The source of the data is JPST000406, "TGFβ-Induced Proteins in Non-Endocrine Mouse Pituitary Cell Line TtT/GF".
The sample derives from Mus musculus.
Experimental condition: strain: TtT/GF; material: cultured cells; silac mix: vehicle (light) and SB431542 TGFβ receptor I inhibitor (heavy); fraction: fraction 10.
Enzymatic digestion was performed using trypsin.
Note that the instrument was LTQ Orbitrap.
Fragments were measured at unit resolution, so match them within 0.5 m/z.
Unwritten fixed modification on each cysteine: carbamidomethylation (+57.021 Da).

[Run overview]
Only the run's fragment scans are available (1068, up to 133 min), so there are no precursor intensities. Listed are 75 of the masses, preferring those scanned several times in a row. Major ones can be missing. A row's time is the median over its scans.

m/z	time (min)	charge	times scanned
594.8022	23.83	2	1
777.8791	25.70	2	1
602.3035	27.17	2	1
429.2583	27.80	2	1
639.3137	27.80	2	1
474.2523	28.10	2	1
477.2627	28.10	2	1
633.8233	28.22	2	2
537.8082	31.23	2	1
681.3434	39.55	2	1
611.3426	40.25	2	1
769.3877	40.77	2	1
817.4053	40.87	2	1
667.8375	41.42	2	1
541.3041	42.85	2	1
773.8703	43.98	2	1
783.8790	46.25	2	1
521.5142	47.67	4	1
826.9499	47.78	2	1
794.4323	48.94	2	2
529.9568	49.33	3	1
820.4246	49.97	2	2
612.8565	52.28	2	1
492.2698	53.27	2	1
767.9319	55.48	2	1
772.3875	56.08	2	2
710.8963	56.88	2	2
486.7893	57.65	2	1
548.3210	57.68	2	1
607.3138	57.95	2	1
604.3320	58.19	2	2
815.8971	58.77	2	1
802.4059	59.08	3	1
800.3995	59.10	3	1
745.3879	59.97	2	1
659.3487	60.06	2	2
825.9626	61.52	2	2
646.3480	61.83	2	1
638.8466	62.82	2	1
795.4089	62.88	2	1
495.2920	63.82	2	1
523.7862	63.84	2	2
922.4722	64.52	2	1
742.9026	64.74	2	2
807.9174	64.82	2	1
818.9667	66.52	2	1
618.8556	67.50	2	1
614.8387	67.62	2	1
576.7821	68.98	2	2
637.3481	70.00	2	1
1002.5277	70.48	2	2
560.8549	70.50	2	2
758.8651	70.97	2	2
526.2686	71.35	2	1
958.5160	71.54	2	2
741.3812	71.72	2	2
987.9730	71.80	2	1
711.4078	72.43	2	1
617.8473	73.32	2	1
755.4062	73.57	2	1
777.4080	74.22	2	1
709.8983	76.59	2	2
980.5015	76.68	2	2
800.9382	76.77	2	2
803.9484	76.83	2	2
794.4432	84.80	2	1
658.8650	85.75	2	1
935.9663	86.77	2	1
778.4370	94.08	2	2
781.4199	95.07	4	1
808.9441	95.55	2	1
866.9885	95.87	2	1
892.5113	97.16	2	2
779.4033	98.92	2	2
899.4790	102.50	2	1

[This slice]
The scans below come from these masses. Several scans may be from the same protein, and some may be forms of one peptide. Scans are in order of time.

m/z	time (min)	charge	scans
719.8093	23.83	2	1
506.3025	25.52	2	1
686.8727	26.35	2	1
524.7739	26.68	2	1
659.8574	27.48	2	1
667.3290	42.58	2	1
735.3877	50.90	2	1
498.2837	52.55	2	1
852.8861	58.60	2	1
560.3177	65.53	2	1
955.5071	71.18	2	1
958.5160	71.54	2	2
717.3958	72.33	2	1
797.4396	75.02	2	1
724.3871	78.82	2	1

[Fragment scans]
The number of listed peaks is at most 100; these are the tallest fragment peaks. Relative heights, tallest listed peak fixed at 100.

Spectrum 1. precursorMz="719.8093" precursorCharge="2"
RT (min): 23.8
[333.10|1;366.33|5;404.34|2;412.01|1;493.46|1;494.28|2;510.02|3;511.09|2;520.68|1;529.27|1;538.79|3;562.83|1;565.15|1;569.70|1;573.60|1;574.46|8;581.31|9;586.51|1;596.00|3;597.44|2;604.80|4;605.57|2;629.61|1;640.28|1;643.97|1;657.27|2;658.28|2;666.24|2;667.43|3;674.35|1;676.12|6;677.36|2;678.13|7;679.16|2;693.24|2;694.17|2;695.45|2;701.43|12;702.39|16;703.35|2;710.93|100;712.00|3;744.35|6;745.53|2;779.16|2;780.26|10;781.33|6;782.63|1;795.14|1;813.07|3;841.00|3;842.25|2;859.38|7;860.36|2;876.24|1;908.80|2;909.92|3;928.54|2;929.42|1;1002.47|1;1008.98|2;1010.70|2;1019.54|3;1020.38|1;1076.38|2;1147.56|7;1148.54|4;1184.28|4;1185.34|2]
Peak labels:
366.33: y(3)
581.31: y(5)
744.35: y(6)
859.38: y(7)
1019.54: y(8)
1076.38: y(9)
538.79: y(9)++
1147.56: y(10)
574.46: y(10)++
710.93: p-H2O++
745.53: y(6) isotope
860.36: y(7) isotope
1020.38: y(8) isotope
1148.54: y(10) isotope
Putative peptide: QYAGCDYSQQGR[+6.0201] [almost certain, 99%]

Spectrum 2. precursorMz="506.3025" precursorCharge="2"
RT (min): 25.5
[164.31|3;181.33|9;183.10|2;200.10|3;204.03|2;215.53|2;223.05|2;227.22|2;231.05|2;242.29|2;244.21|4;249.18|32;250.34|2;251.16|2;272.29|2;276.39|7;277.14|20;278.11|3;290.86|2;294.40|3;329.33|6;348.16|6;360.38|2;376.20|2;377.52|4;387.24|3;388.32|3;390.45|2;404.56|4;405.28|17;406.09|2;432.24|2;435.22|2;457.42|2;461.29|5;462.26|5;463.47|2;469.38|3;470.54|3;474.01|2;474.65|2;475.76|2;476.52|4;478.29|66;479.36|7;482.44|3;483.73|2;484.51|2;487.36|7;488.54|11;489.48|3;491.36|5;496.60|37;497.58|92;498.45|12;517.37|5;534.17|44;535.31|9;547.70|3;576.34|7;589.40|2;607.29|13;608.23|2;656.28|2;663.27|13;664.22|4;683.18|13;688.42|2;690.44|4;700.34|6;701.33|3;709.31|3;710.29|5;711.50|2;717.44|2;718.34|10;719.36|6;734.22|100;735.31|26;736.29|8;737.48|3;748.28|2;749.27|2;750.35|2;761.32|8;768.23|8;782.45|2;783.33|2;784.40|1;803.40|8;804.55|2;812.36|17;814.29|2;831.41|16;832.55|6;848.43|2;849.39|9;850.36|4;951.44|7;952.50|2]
Peak labels:
478.29: y(4)
607.29: y(5)
736.29: y(6)
849.39: y(7)
405.28: b(3)
534.17: b(4)
718.34: b(6)
831.41: b(7)
277.14: y(2)-NH3
387.24: b(3)-H2O
700.34: b(6)-H2O
803.40: a(7)
497.58: p-H2O++
406.09: b(3) isotope
479.36: y(4) isotope
535.31: b(4) isotope
608.23: y(5) isotope
737.48: y(6) isotope
832.55: b(7) isotope
850.36: y(7) isotope
Putative peptide: R[+6.0201]LEEPSLR[+6.0201] [almost certain, 99%]

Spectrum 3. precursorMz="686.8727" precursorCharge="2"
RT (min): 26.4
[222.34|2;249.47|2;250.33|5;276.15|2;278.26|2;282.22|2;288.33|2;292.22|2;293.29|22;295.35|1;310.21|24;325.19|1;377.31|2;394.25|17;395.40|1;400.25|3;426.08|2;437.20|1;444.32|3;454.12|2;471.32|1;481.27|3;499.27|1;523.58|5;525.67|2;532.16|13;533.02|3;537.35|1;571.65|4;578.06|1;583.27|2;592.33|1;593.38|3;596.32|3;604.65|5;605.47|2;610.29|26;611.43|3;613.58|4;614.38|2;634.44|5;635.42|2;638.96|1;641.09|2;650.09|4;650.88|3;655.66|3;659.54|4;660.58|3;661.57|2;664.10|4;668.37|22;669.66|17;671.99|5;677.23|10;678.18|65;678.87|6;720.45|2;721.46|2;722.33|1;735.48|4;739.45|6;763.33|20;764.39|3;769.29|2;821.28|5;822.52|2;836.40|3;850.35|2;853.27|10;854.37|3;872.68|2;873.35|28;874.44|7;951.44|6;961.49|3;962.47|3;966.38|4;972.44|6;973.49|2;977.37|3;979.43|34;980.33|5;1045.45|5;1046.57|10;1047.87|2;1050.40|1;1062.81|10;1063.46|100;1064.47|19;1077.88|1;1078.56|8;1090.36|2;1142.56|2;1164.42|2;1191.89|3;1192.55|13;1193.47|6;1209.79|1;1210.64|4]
Peak labels:
394.25: y(3)
610.29: y(5)
739.45: y(6)
853.27: y(7)
966.38: y(8)
1063.46: y(9)
532.16: y(9)++
310.21: b(2)
634.44: b(5)
763.33: b(6)
979.43: b(8)
1078.56: b(9)
1192.55: b(10)
836.40: y(7)-NH3
1045.45: y(9)-H2O
1046.57: y(9)-NH3
961.49: b(8)-H2O
962.47: b(8)-NH3
951.44: a(8)
678.18: p-H2O++
395.40: y(3) isotope
611.43: y(5) isotope
635.42: b(5) isotope
764.39: b(6) isotope
854.37: y(7) isotope
980.33: b(8) isotope
1064.47: y(9) isotope
1193.47: b(10) isotope
Putative peptide: FR[+6.0201]PLNESEVNR[+6.0201] [almost certain, 99%]

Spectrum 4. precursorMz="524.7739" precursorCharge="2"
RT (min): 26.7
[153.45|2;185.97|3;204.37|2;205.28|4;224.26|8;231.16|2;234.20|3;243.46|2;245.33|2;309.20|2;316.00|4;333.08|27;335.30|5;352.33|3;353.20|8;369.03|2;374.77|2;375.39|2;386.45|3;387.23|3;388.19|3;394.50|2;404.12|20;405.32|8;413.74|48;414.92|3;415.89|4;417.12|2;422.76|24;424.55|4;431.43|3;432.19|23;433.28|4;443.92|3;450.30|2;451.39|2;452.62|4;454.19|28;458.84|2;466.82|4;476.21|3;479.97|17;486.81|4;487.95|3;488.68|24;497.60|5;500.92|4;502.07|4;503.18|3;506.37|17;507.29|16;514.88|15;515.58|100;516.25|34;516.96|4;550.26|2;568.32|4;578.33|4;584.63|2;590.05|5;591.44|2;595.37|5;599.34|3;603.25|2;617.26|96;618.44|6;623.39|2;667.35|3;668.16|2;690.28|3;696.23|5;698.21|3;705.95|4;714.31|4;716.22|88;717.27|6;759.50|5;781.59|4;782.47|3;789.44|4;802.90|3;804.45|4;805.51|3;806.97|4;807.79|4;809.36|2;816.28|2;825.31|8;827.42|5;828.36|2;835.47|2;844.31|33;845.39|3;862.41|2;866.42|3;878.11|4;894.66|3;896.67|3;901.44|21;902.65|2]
Peak labels:
353.20: y(3)
454.19: y(4)
617.26: y(5)
716.22: y(6)
844.31: y(7)
422.76: y(7)++
901.44: y(8)
333.08: b(3)
432.19: b(4)
696.23: b(6)
825.31: b(7)
413.74: y(7)-H2O++
316.00: b(3)-NH3
404.12: a(4)
515.58: p-H2O++
433.28: b(4) isotope
618.44: y(5) isotope
717.27: y(6) isotope
845.39: y(7) isotope
Putative peptide: FGQVYTEAK[+6.0201] [almost certain, 99%]

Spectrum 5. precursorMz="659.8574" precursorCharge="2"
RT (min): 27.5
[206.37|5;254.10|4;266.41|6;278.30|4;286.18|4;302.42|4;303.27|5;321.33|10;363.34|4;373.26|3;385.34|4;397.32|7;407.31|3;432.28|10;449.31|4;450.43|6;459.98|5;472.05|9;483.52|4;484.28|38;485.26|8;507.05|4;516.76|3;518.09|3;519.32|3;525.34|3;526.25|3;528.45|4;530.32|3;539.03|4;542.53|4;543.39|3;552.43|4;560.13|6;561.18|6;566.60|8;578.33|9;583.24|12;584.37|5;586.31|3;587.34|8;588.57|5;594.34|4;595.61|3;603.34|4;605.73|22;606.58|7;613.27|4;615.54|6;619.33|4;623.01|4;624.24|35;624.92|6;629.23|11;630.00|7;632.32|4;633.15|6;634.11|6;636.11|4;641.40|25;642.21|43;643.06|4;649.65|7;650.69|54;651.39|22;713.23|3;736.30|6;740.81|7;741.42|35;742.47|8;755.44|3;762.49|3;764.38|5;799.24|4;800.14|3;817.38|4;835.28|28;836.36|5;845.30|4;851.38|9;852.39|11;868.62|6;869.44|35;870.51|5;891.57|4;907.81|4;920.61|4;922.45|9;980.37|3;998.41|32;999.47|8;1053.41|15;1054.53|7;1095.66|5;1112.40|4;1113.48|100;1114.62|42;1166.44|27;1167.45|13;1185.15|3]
Peak labels:
397.32: y(3)
484.28: y(4)
583.24: y(5)
741.42: y(7)
869.44: y(8)
998.41: y(9)
1113.48: y(10)
624.24: y(11)++
321.33: b(3)
578.33: b(5)
736.30: b(7)
835.28: b(8)
922.45: b(9)
1053.41: b(10)
1166.44: b(11)
851.38: y(8)-H2O
852.39: y(8)-NH3
980.37: y(9)-H2O
432.28: b(4)-H2O
560.13: b(5)-H2O
561.18: b(5)-NH3
817.38: b(8)-H2O
650.69: p-H2O++
485.26: y(4) isotope
584.37: y(5) isotope
742.47: y(7) isotope
836.36: b(8) isotope
870.51: y(8) isotope
999.47: y(9) isotope
1054.53: b(10) isotope
1114.62: y(10) isotope
1167.45: b(11) isotope
Putative peptide: AK[+6.0201]DEQSAVSMLK[+6.0201] [almost certain, 99%]

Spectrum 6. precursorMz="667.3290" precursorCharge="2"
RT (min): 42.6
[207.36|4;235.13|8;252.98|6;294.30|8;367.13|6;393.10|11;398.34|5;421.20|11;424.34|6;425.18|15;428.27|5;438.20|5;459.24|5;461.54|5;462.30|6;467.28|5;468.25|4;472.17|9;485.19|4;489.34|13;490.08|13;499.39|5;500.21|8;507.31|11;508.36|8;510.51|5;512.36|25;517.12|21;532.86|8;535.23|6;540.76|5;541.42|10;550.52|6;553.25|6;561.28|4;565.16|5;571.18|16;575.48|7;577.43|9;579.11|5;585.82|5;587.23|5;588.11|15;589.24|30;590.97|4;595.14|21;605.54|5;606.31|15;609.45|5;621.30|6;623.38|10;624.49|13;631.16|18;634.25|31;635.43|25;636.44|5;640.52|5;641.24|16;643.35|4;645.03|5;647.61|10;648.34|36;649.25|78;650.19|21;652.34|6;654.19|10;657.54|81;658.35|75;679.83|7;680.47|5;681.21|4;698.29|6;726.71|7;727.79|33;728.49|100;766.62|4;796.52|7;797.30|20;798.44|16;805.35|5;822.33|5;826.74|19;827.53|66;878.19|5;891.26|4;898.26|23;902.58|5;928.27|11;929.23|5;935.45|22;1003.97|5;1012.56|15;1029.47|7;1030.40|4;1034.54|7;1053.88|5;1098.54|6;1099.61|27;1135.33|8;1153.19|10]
Peak labels:
294.30: y(2)
425.18: y(3)
512.36: y(4)
641.24: y(5)
728.49: y(6)
827.53: y(7)
1012.56: y(9)
1099.61: y(10)
235.13: b(2)
507.31: b(5)
606.31: b(6)
822.33: b(8)
623.38: y(5)-H2O
489.34: b(5)-H2O
490.08: b(5)-NH3
589.24: b(6)-NH3
805.35: b(8)-NH3
Putative peptide: YASNAVSESMIR[+6.0201] [almost certain, 99%]

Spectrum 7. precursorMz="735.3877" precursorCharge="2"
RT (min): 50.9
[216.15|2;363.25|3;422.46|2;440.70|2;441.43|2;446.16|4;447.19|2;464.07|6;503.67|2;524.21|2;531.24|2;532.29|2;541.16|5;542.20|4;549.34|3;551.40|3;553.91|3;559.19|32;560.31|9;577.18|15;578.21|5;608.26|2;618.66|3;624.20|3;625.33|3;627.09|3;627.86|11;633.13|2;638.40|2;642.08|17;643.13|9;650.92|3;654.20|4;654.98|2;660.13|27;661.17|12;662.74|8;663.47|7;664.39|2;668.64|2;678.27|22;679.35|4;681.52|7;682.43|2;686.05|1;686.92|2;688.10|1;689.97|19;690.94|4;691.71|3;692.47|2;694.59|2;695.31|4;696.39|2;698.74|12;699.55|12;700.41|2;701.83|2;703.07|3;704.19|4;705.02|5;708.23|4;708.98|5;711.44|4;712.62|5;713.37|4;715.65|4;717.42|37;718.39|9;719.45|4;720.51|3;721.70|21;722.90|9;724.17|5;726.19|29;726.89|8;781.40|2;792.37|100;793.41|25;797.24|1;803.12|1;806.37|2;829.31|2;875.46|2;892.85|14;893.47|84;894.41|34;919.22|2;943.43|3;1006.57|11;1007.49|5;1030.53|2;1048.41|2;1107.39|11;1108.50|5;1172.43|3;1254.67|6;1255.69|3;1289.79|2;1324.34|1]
Peak labels:
551.40: y(4)
695.31: y(6)
792.37: y(7)
893.47: y(8)
1006.57: y(9)
1107.39: y(10)
1254.67: y(11)
627.86: y(11)++
363.25: b(3)
464.07: b(4)
577.18: b(5)
678.27: b(6)
875.46: y(8)-H2O
446.16: b(4)-H2O
559.19: b(5)-H2O
660.13: b(6)-H2O
1030.53: b(10)-H2O
549.34: a(5)
726.19: p-H2O++
578.21: b(5) isotope
661.17: b(6)-H2O isotope
679.35: b(6) isotope
696.39: y(6) isotope
793.41: y(7) isotope
894.41: y(8) isotope
1007.49: y(9) isotope
1108.50: y(10) isotope
1255.69: y(11) isotope
Putative peptide: SQFTITPGSEQIR[+6.0201] [almost certain, 99%]

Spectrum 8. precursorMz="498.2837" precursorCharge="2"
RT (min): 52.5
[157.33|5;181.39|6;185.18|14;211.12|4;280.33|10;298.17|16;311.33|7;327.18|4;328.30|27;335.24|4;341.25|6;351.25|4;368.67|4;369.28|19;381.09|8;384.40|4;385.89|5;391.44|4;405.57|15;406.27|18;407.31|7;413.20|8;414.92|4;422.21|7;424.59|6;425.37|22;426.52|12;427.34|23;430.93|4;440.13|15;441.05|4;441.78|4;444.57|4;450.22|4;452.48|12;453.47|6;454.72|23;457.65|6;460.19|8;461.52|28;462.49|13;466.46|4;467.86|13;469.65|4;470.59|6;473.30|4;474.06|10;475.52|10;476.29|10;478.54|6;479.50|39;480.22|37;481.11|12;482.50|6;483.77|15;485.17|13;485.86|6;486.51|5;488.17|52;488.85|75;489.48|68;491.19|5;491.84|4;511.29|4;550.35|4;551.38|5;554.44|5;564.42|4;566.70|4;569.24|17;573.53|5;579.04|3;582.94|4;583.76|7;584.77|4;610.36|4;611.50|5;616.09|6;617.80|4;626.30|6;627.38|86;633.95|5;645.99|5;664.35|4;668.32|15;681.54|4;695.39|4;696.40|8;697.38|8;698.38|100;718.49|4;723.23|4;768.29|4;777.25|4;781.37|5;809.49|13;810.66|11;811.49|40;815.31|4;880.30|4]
Peak labels:
328.30: y(2)
427.34: y(3)
627.38: y(5)
698.38: y(6)
811.49: y(7)
406.27: y(7)++
454.72: y(8)++
185.18: b(2)
298.17: b(3)
369.28: b(4)
569.24: b(6)
668.32: b(7)
610.36: y(5)-NH3
351.25: b(4)-H2O
480.22: b(5)-H2O
551.38: b(6)-H2O
488.85: p-H2O++
481.11: b(5)-H2O isotope
Putative peptide: SPIAEAVFR[+6.0201] [almost certain, 98%]

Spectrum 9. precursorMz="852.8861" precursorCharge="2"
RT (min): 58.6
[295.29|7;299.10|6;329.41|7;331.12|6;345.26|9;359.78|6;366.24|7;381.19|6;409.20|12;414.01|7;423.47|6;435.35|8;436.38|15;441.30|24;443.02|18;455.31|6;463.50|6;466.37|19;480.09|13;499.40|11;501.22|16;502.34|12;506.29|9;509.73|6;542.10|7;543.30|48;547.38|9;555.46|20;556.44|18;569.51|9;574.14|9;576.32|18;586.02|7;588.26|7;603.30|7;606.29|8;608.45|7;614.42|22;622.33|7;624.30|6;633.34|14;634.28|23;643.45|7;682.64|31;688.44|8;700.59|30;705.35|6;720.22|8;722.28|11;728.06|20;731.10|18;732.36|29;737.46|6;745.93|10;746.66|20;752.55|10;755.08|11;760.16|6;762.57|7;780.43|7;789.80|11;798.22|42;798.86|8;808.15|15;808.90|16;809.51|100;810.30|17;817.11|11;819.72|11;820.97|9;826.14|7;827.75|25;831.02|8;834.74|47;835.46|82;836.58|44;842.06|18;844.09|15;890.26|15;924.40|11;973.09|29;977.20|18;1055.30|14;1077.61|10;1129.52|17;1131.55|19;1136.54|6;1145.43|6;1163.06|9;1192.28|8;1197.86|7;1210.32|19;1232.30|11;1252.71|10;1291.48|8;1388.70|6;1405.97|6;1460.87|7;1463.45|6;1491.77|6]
Peak labels:
543.30: y(4)
728.06: y(6)
842.06: y(7)
973.09: y(8)
1232.30: y(10)
732.36: b(6)
977.20: b(8)
1055.30: y(9)-NH3
1145.43: b(10)-NH3
Putative peptide: MIVECVMNNATCTR[+6.0201] [almost certain, 99%]

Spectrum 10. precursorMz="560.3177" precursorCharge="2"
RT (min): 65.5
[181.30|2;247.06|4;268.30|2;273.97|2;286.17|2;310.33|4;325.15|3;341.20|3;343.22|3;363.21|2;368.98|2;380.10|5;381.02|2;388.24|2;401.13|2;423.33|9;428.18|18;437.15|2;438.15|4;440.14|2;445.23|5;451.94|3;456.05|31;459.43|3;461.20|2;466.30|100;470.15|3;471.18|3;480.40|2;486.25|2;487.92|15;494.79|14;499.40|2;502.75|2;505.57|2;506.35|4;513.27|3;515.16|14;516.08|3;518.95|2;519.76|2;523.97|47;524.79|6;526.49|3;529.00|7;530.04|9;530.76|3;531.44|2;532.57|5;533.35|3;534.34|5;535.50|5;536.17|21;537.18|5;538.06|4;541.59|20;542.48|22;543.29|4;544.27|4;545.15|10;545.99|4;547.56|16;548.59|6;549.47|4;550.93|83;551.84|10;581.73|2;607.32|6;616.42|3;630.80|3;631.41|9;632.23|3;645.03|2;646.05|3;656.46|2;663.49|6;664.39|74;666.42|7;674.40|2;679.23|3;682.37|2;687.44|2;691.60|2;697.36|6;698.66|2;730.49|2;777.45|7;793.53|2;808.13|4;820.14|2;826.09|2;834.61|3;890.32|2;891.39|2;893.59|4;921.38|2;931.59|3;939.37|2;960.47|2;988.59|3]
Peak labels:
423.33: y(3)
536.17: y(4)
607.32: y(5)
664.39: y(6)
777.45: y(7)
931.59: y(9)
466.30: y(9)++
988.59: y(10)
494.79: y(10)++
286.17: b(3)
343.22: b(4)
456.05: b(5)
513.27: b(6)
697.36: b(8)
939.37: b(10)
325.15: b(4)-H2O
438.15: b(5)-H2O
679.23: b(8)-H2O
428.18: a(5)
550.93: p-H2O++
537.18: y(4) isotope
Putative peptide: MGPGIGAILER[+6.0201] [almost certain, 99%]

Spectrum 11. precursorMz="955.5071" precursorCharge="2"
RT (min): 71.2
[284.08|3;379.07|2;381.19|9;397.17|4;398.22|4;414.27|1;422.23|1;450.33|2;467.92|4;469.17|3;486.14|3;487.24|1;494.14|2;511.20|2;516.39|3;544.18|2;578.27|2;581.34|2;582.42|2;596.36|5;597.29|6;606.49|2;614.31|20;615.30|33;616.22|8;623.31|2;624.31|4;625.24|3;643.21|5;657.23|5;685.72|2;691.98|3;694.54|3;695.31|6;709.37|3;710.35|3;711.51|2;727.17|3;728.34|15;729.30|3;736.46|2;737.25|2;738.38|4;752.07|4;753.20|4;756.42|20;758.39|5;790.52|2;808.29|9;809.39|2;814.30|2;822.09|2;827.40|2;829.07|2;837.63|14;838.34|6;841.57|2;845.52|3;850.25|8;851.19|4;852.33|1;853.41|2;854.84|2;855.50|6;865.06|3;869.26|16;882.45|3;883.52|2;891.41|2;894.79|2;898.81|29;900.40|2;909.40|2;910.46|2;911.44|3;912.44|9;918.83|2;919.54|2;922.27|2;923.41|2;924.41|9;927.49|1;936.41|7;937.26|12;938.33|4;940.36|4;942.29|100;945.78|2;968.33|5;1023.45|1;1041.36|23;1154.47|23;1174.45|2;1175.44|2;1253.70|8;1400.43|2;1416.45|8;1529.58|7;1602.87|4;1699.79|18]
Peak labels:
284.08: y(2)
381.19: y(3)
758.39: y(6)
942.29: y(8)
1041.36: y(9)
1154.47: y(10)
1416.45: y(12)
1602.87: y(14)
1699.79: y(15)
850.25: y(15)++
898.81: y(16)++
756.42: b(7)
869.26: b(8)
968.33: b(9)
1529.58: b(14)
924.41: y(8)-H2O
738.38: b(7)-H2O
728.34: a(7)
Putative peptide: LPPGEYVLVPSTFEPHK [almost certain, 99%]

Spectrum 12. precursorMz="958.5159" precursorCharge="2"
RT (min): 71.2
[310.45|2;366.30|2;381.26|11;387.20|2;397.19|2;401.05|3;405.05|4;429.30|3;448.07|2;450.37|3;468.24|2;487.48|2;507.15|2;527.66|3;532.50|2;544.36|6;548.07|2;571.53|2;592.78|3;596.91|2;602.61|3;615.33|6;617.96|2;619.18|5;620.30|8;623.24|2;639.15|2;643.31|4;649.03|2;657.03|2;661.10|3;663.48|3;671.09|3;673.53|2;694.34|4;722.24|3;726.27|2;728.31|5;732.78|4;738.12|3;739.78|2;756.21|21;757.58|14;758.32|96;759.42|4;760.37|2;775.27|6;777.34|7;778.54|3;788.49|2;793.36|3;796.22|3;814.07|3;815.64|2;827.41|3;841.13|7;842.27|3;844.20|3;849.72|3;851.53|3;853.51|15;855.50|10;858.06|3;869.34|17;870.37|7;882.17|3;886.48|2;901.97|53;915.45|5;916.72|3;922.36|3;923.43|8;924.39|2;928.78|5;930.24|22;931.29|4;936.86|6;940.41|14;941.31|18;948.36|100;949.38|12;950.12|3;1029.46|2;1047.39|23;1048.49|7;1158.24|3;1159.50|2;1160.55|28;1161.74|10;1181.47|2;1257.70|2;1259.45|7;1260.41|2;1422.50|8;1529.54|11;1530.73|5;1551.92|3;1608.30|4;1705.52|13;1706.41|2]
Compared with scan 11, this peptide measures about 6.02 Da heavier. Recurring here: that scan's b(7), b(8) and b(14). Moved by the same mass: that scan's y(3) to 387.20, y(8) to 948.36, y(9) to 1047.39, y(10) to 1160.55, y(12) to 1422.50.
Peak labels:
387.20: y(3)
948.36: y(8)
1047.39: y(9)
1160.55: y(10)
1259.45: y(11)
1422.50: y(12)
1705.52: y(15)
853.51: y(15)++
901.97: y(16)++
756.21: b(7)
869.34: b(8)
1529.54: b(14)
930.24: y(8)-H2O
1029.46: y(9)-H2O
639.15: b(6)-H2O
738.12: b(7)-H2O
728.31: a(7)
940.41: a(9)
870.37: b(8) isotope
1048.49: y(9) isotope
1161.74: y(10) isotope
1260.41: y(11) isotope
1530.73: b(14) isotope
1706.41: y(15) isotope
Putative peptide: LPPGEYVLVPSTFEPHK[+6.0201] [almost certain, 99%]

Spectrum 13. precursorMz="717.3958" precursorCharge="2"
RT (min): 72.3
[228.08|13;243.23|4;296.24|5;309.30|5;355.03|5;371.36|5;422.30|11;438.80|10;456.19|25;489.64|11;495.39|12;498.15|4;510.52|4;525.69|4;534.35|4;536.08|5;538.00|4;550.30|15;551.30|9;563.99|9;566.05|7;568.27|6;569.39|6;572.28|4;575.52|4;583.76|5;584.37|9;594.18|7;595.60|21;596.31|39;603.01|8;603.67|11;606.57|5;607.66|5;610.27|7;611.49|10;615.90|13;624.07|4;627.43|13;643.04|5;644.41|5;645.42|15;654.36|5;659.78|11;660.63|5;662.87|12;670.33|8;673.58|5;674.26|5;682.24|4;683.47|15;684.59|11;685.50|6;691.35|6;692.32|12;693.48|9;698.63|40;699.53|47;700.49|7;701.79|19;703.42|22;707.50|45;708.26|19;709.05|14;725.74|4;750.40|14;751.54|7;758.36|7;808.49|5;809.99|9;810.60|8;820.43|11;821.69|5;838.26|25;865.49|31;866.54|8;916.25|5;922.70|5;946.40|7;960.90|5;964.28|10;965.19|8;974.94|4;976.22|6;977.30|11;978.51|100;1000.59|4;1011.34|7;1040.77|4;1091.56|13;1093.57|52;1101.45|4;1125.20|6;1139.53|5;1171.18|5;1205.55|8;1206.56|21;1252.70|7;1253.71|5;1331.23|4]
Peak labels:
309.30: y(2)
495.39: y(3)
596.31: y(4)
978.51: y(8)
489.64: y(8)++
1093.57: y(9)
1206.56: y(10)
228.08: b(2)
456.19: b(4)
691.35: y(5)-H2O
692.32: y(5)-NH3
820.43: b(8)-H2O
Putative peptide: LNIDPATITWQR[+6.0201] [almost certain, 99%]

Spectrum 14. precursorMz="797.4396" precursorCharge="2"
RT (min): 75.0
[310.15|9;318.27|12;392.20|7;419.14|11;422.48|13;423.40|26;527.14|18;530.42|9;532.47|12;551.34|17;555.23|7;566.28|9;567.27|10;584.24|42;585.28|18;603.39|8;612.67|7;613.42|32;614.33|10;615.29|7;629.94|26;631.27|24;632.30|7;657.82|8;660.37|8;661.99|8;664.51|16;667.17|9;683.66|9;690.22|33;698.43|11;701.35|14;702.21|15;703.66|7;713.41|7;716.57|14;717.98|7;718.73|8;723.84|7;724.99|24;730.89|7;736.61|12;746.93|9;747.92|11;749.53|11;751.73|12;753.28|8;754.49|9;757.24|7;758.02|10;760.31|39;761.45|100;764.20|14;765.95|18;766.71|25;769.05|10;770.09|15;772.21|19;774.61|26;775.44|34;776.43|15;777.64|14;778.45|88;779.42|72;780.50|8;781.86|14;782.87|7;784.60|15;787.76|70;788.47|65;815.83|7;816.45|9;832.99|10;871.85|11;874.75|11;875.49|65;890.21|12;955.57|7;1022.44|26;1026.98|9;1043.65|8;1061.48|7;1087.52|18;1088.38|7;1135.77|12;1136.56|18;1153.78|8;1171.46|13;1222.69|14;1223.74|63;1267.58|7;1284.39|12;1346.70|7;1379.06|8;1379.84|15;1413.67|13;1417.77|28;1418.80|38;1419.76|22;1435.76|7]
Peak labels:
310.15: y(2)
423.40: y(3)
551.34: y(4)
664.51: y(5)
761.45: y(6)
875.49: y(7)
1022.44: y(8)
1136.56: y(9)
1223.74: y(10)
661.99: y(11)++
1379.84: y(12)
690.22: y(12)++
746.93: y(13)++
1043.65: b(10)
1171.46: b(11)
1413.67: b(13)
555.23: b(6)-NH3
701.35: b(7)-H2O
816.45: b(8)-NH3
1267.58: b(12)-NH3
788.47: p-H2O++
Putative peptide: TIGVSNFNPLQIER[+6.0201] [almost certain, 99%]

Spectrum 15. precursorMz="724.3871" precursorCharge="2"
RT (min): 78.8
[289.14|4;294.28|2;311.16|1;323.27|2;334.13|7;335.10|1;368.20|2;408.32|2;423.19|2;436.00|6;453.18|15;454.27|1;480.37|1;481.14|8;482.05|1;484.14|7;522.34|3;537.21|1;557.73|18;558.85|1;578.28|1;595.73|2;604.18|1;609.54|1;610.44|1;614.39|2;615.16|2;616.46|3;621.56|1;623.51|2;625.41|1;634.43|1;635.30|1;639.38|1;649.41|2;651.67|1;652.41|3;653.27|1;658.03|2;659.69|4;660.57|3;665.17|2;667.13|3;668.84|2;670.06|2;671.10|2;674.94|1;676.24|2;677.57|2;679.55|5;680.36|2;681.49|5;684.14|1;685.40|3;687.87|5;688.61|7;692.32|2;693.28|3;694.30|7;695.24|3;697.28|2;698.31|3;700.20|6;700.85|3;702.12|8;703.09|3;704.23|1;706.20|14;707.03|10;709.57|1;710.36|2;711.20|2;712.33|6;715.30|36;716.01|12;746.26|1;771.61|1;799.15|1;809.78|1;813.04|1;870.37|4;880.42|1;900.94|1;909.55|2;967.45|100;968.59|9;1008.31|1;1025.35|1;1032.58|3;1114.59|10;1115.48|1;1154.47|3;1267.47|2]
Peak labels:
423.19: y(3)
522.34: y(4)
685.40: y(5)
870.37: y(7)
967.45: y(8)
1114.59: y(9)
557.73: y(9)++
334.13: b(3)
481.14: b(4)
1154.47: b(10)
453.18: a(4)
715.30: p-H2O++
482.05: b(4) isotope
968.59: y(8) isotope
1115.48: y(9) isotope
Putative peptide: YGLFPANYVELR[+6.0201] [almost certain, 99%]

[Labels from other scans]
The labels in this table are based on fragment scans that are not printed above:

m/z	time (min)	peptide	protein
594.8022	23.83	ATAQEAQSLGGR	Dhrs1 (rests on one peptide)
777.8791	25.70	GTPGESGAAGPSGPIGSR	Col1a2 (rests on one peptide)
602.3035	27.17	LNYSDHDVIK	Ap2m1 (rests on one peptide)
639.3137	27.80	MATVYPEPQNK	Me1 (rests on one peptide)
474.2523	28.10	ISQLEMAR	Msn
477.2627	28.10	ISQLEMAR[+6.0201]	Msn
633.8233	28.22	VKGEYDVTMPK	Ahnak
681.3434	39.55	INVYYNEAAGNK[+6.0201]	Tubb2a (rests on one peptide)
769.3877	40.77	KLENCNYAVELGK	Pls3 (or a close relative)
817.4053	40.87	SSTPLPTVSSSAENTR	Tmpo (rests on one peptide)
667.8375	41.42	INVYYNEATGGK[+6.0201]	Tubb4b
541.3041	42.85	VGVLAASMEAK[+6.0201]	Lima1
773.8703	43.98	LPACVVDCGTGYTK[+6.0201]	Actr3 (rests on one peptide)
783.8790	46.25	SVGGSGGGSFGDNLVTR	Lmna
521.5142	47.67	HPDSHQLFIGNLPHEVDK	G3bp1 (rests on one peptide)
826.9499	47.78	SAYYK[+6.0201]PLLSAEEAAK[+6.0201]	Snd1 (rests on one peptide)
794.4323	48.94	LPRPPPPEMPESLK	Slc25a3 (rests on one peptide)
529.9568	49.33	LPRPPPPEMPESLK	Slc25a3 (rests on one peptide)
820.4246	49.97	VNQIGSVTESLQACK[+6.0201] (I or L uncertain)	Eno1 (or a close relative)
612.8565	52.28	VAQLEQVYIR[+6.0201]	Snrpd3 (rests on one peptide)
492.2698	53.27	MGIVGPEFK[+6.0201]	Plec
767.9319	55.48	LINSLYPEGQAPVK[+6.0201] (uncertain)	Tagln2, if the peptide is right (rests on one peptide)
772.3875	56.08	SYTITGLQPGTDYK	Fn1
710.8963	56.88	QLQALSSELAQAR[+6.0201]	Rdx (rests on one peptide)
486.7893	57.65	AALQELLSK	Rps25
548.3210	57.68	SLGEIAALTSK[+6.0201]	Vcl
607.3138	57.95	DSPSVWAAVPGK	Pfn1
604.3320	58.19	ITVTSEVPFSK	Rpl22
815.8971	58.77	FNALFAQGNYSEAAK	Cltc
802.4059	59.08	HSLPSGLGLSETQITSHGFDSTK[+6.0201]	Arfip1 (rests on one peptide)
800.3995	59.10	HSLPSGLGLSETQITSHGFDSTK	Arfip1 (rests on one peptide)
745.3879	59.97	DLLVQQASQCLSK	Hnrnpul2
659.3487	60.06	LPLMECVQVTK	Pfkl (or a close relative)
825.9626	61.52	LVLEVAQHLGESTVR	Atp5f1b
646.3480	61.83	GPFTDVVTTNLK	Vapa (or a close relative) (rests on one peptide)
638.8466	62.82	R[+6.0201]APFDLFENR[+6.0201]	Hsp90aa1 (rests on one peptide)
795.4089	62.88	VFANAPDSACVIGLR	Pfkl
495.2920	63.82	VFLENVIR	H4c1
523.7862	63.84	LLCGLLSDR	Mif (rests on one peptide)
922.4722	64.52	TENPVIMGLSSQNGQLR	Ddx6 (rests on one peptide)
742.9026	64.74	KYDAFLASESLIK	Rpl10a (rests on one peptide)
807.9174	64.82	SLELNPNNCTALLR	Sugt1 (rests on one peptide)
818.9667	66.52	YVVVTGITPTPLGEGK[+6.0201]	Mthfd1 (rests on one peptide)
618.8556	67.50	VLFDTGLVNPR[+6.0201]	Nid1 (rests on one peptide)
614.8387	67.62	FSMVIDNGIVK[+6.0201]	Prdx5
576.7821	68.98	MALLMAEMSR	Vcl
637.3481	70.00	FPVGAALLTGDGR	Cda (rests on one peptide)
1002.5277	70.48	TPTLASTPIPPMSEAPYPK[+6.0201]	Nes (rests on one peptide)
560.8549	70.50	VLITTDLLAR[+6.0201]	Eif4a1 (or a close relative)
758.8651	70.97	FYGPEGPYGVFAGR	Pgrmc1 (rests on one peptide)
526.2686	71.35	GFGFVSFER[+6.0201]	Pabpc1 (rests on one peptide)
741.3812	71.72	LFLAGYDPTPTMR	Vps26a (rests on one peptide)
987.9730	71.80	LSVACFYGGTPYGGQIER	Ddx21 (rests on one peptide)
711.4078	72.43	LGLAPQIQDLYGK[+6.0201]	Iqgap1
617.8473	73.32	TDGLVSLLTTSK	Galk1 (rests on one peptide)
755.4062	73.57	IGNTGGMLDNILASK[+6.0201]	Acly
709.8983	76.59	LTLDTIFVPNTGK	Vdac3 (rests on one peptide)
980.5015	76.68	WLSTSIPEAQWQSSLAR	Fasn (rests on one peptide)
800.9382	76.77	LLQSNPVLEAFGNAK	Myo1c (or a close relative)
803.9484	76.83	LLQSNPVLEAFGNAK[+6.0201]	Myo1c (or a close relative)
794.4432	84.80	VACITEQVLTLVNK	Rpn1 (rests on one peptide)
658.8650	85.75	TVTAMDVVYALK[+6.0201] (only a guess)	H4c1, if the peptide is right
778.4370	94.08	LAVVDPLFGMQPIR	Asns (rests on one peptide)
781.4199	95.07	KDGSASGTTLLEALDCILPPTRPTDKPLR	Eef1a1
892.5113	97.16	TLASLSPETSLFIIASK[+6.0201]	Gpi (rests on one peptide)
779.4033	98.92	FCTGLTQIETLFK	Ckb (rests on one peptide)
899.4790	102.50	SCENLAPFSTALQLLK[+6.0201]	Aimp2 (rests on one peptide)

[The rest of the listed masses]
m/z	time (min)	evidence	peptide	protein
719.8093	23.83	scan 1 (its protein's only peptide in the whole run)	QYAGCDYSQQGR[+6.0201]	Yipf5 (rests on one peptide)
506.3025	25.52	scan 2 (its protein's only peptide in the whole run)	R[+6.0201]LEEPSLR[+6.0201]	Dnm1l (rests on one peptide)
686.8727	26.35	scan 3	FR[+6.0201]PLNESEVNR[+6.0201]	Kif5b
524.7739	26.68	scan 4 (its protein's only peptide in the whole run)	FGQVYTEAK[+6.0201]	Stt3a (rests on one peptide)
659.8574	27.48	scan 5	AK[+6.0201]DEQSAVSMLK[+6.0201]	Sptbn1
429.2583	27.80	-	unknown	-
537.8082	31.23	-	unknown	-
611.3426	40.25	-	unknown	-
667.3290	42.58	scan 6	YASNAVSESMIR[+6.0201]	Dnpep
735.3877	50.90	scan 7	SQFTITPGSEQIR[+6.0201]	Aco2
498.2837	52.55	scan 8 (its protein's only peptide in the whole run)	SPIAEAVFR[+6.0201]	Acp1 (rests on one peptide)
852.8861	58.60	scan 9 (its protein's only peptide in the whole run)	MIVECVMNNATCTR[+6.0201]	Fabp5 (rests on one peptide)
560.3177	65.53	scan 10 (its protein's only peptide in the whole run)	MGPGIGAILER[+6.0201]	Myef2 (rests on one peptide)
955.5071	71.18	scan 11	LPPGEYVLVPSTFEPHK	Capn2
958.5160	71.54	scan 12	LPPGEYVLVPSTFEPHK[+6.0201]	Capn2
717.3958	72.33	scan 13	LNIDPATITWQR[+6.0201]	Mthfd1l
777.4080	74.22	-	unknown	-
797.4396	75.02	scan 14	TIGVSNFNPLQIER[+6.0201]	Akr1b1
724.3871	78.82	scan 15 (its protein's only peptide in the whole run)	YGLFPANYVELR[+6.0201]	Cttn (rests on one peptide)
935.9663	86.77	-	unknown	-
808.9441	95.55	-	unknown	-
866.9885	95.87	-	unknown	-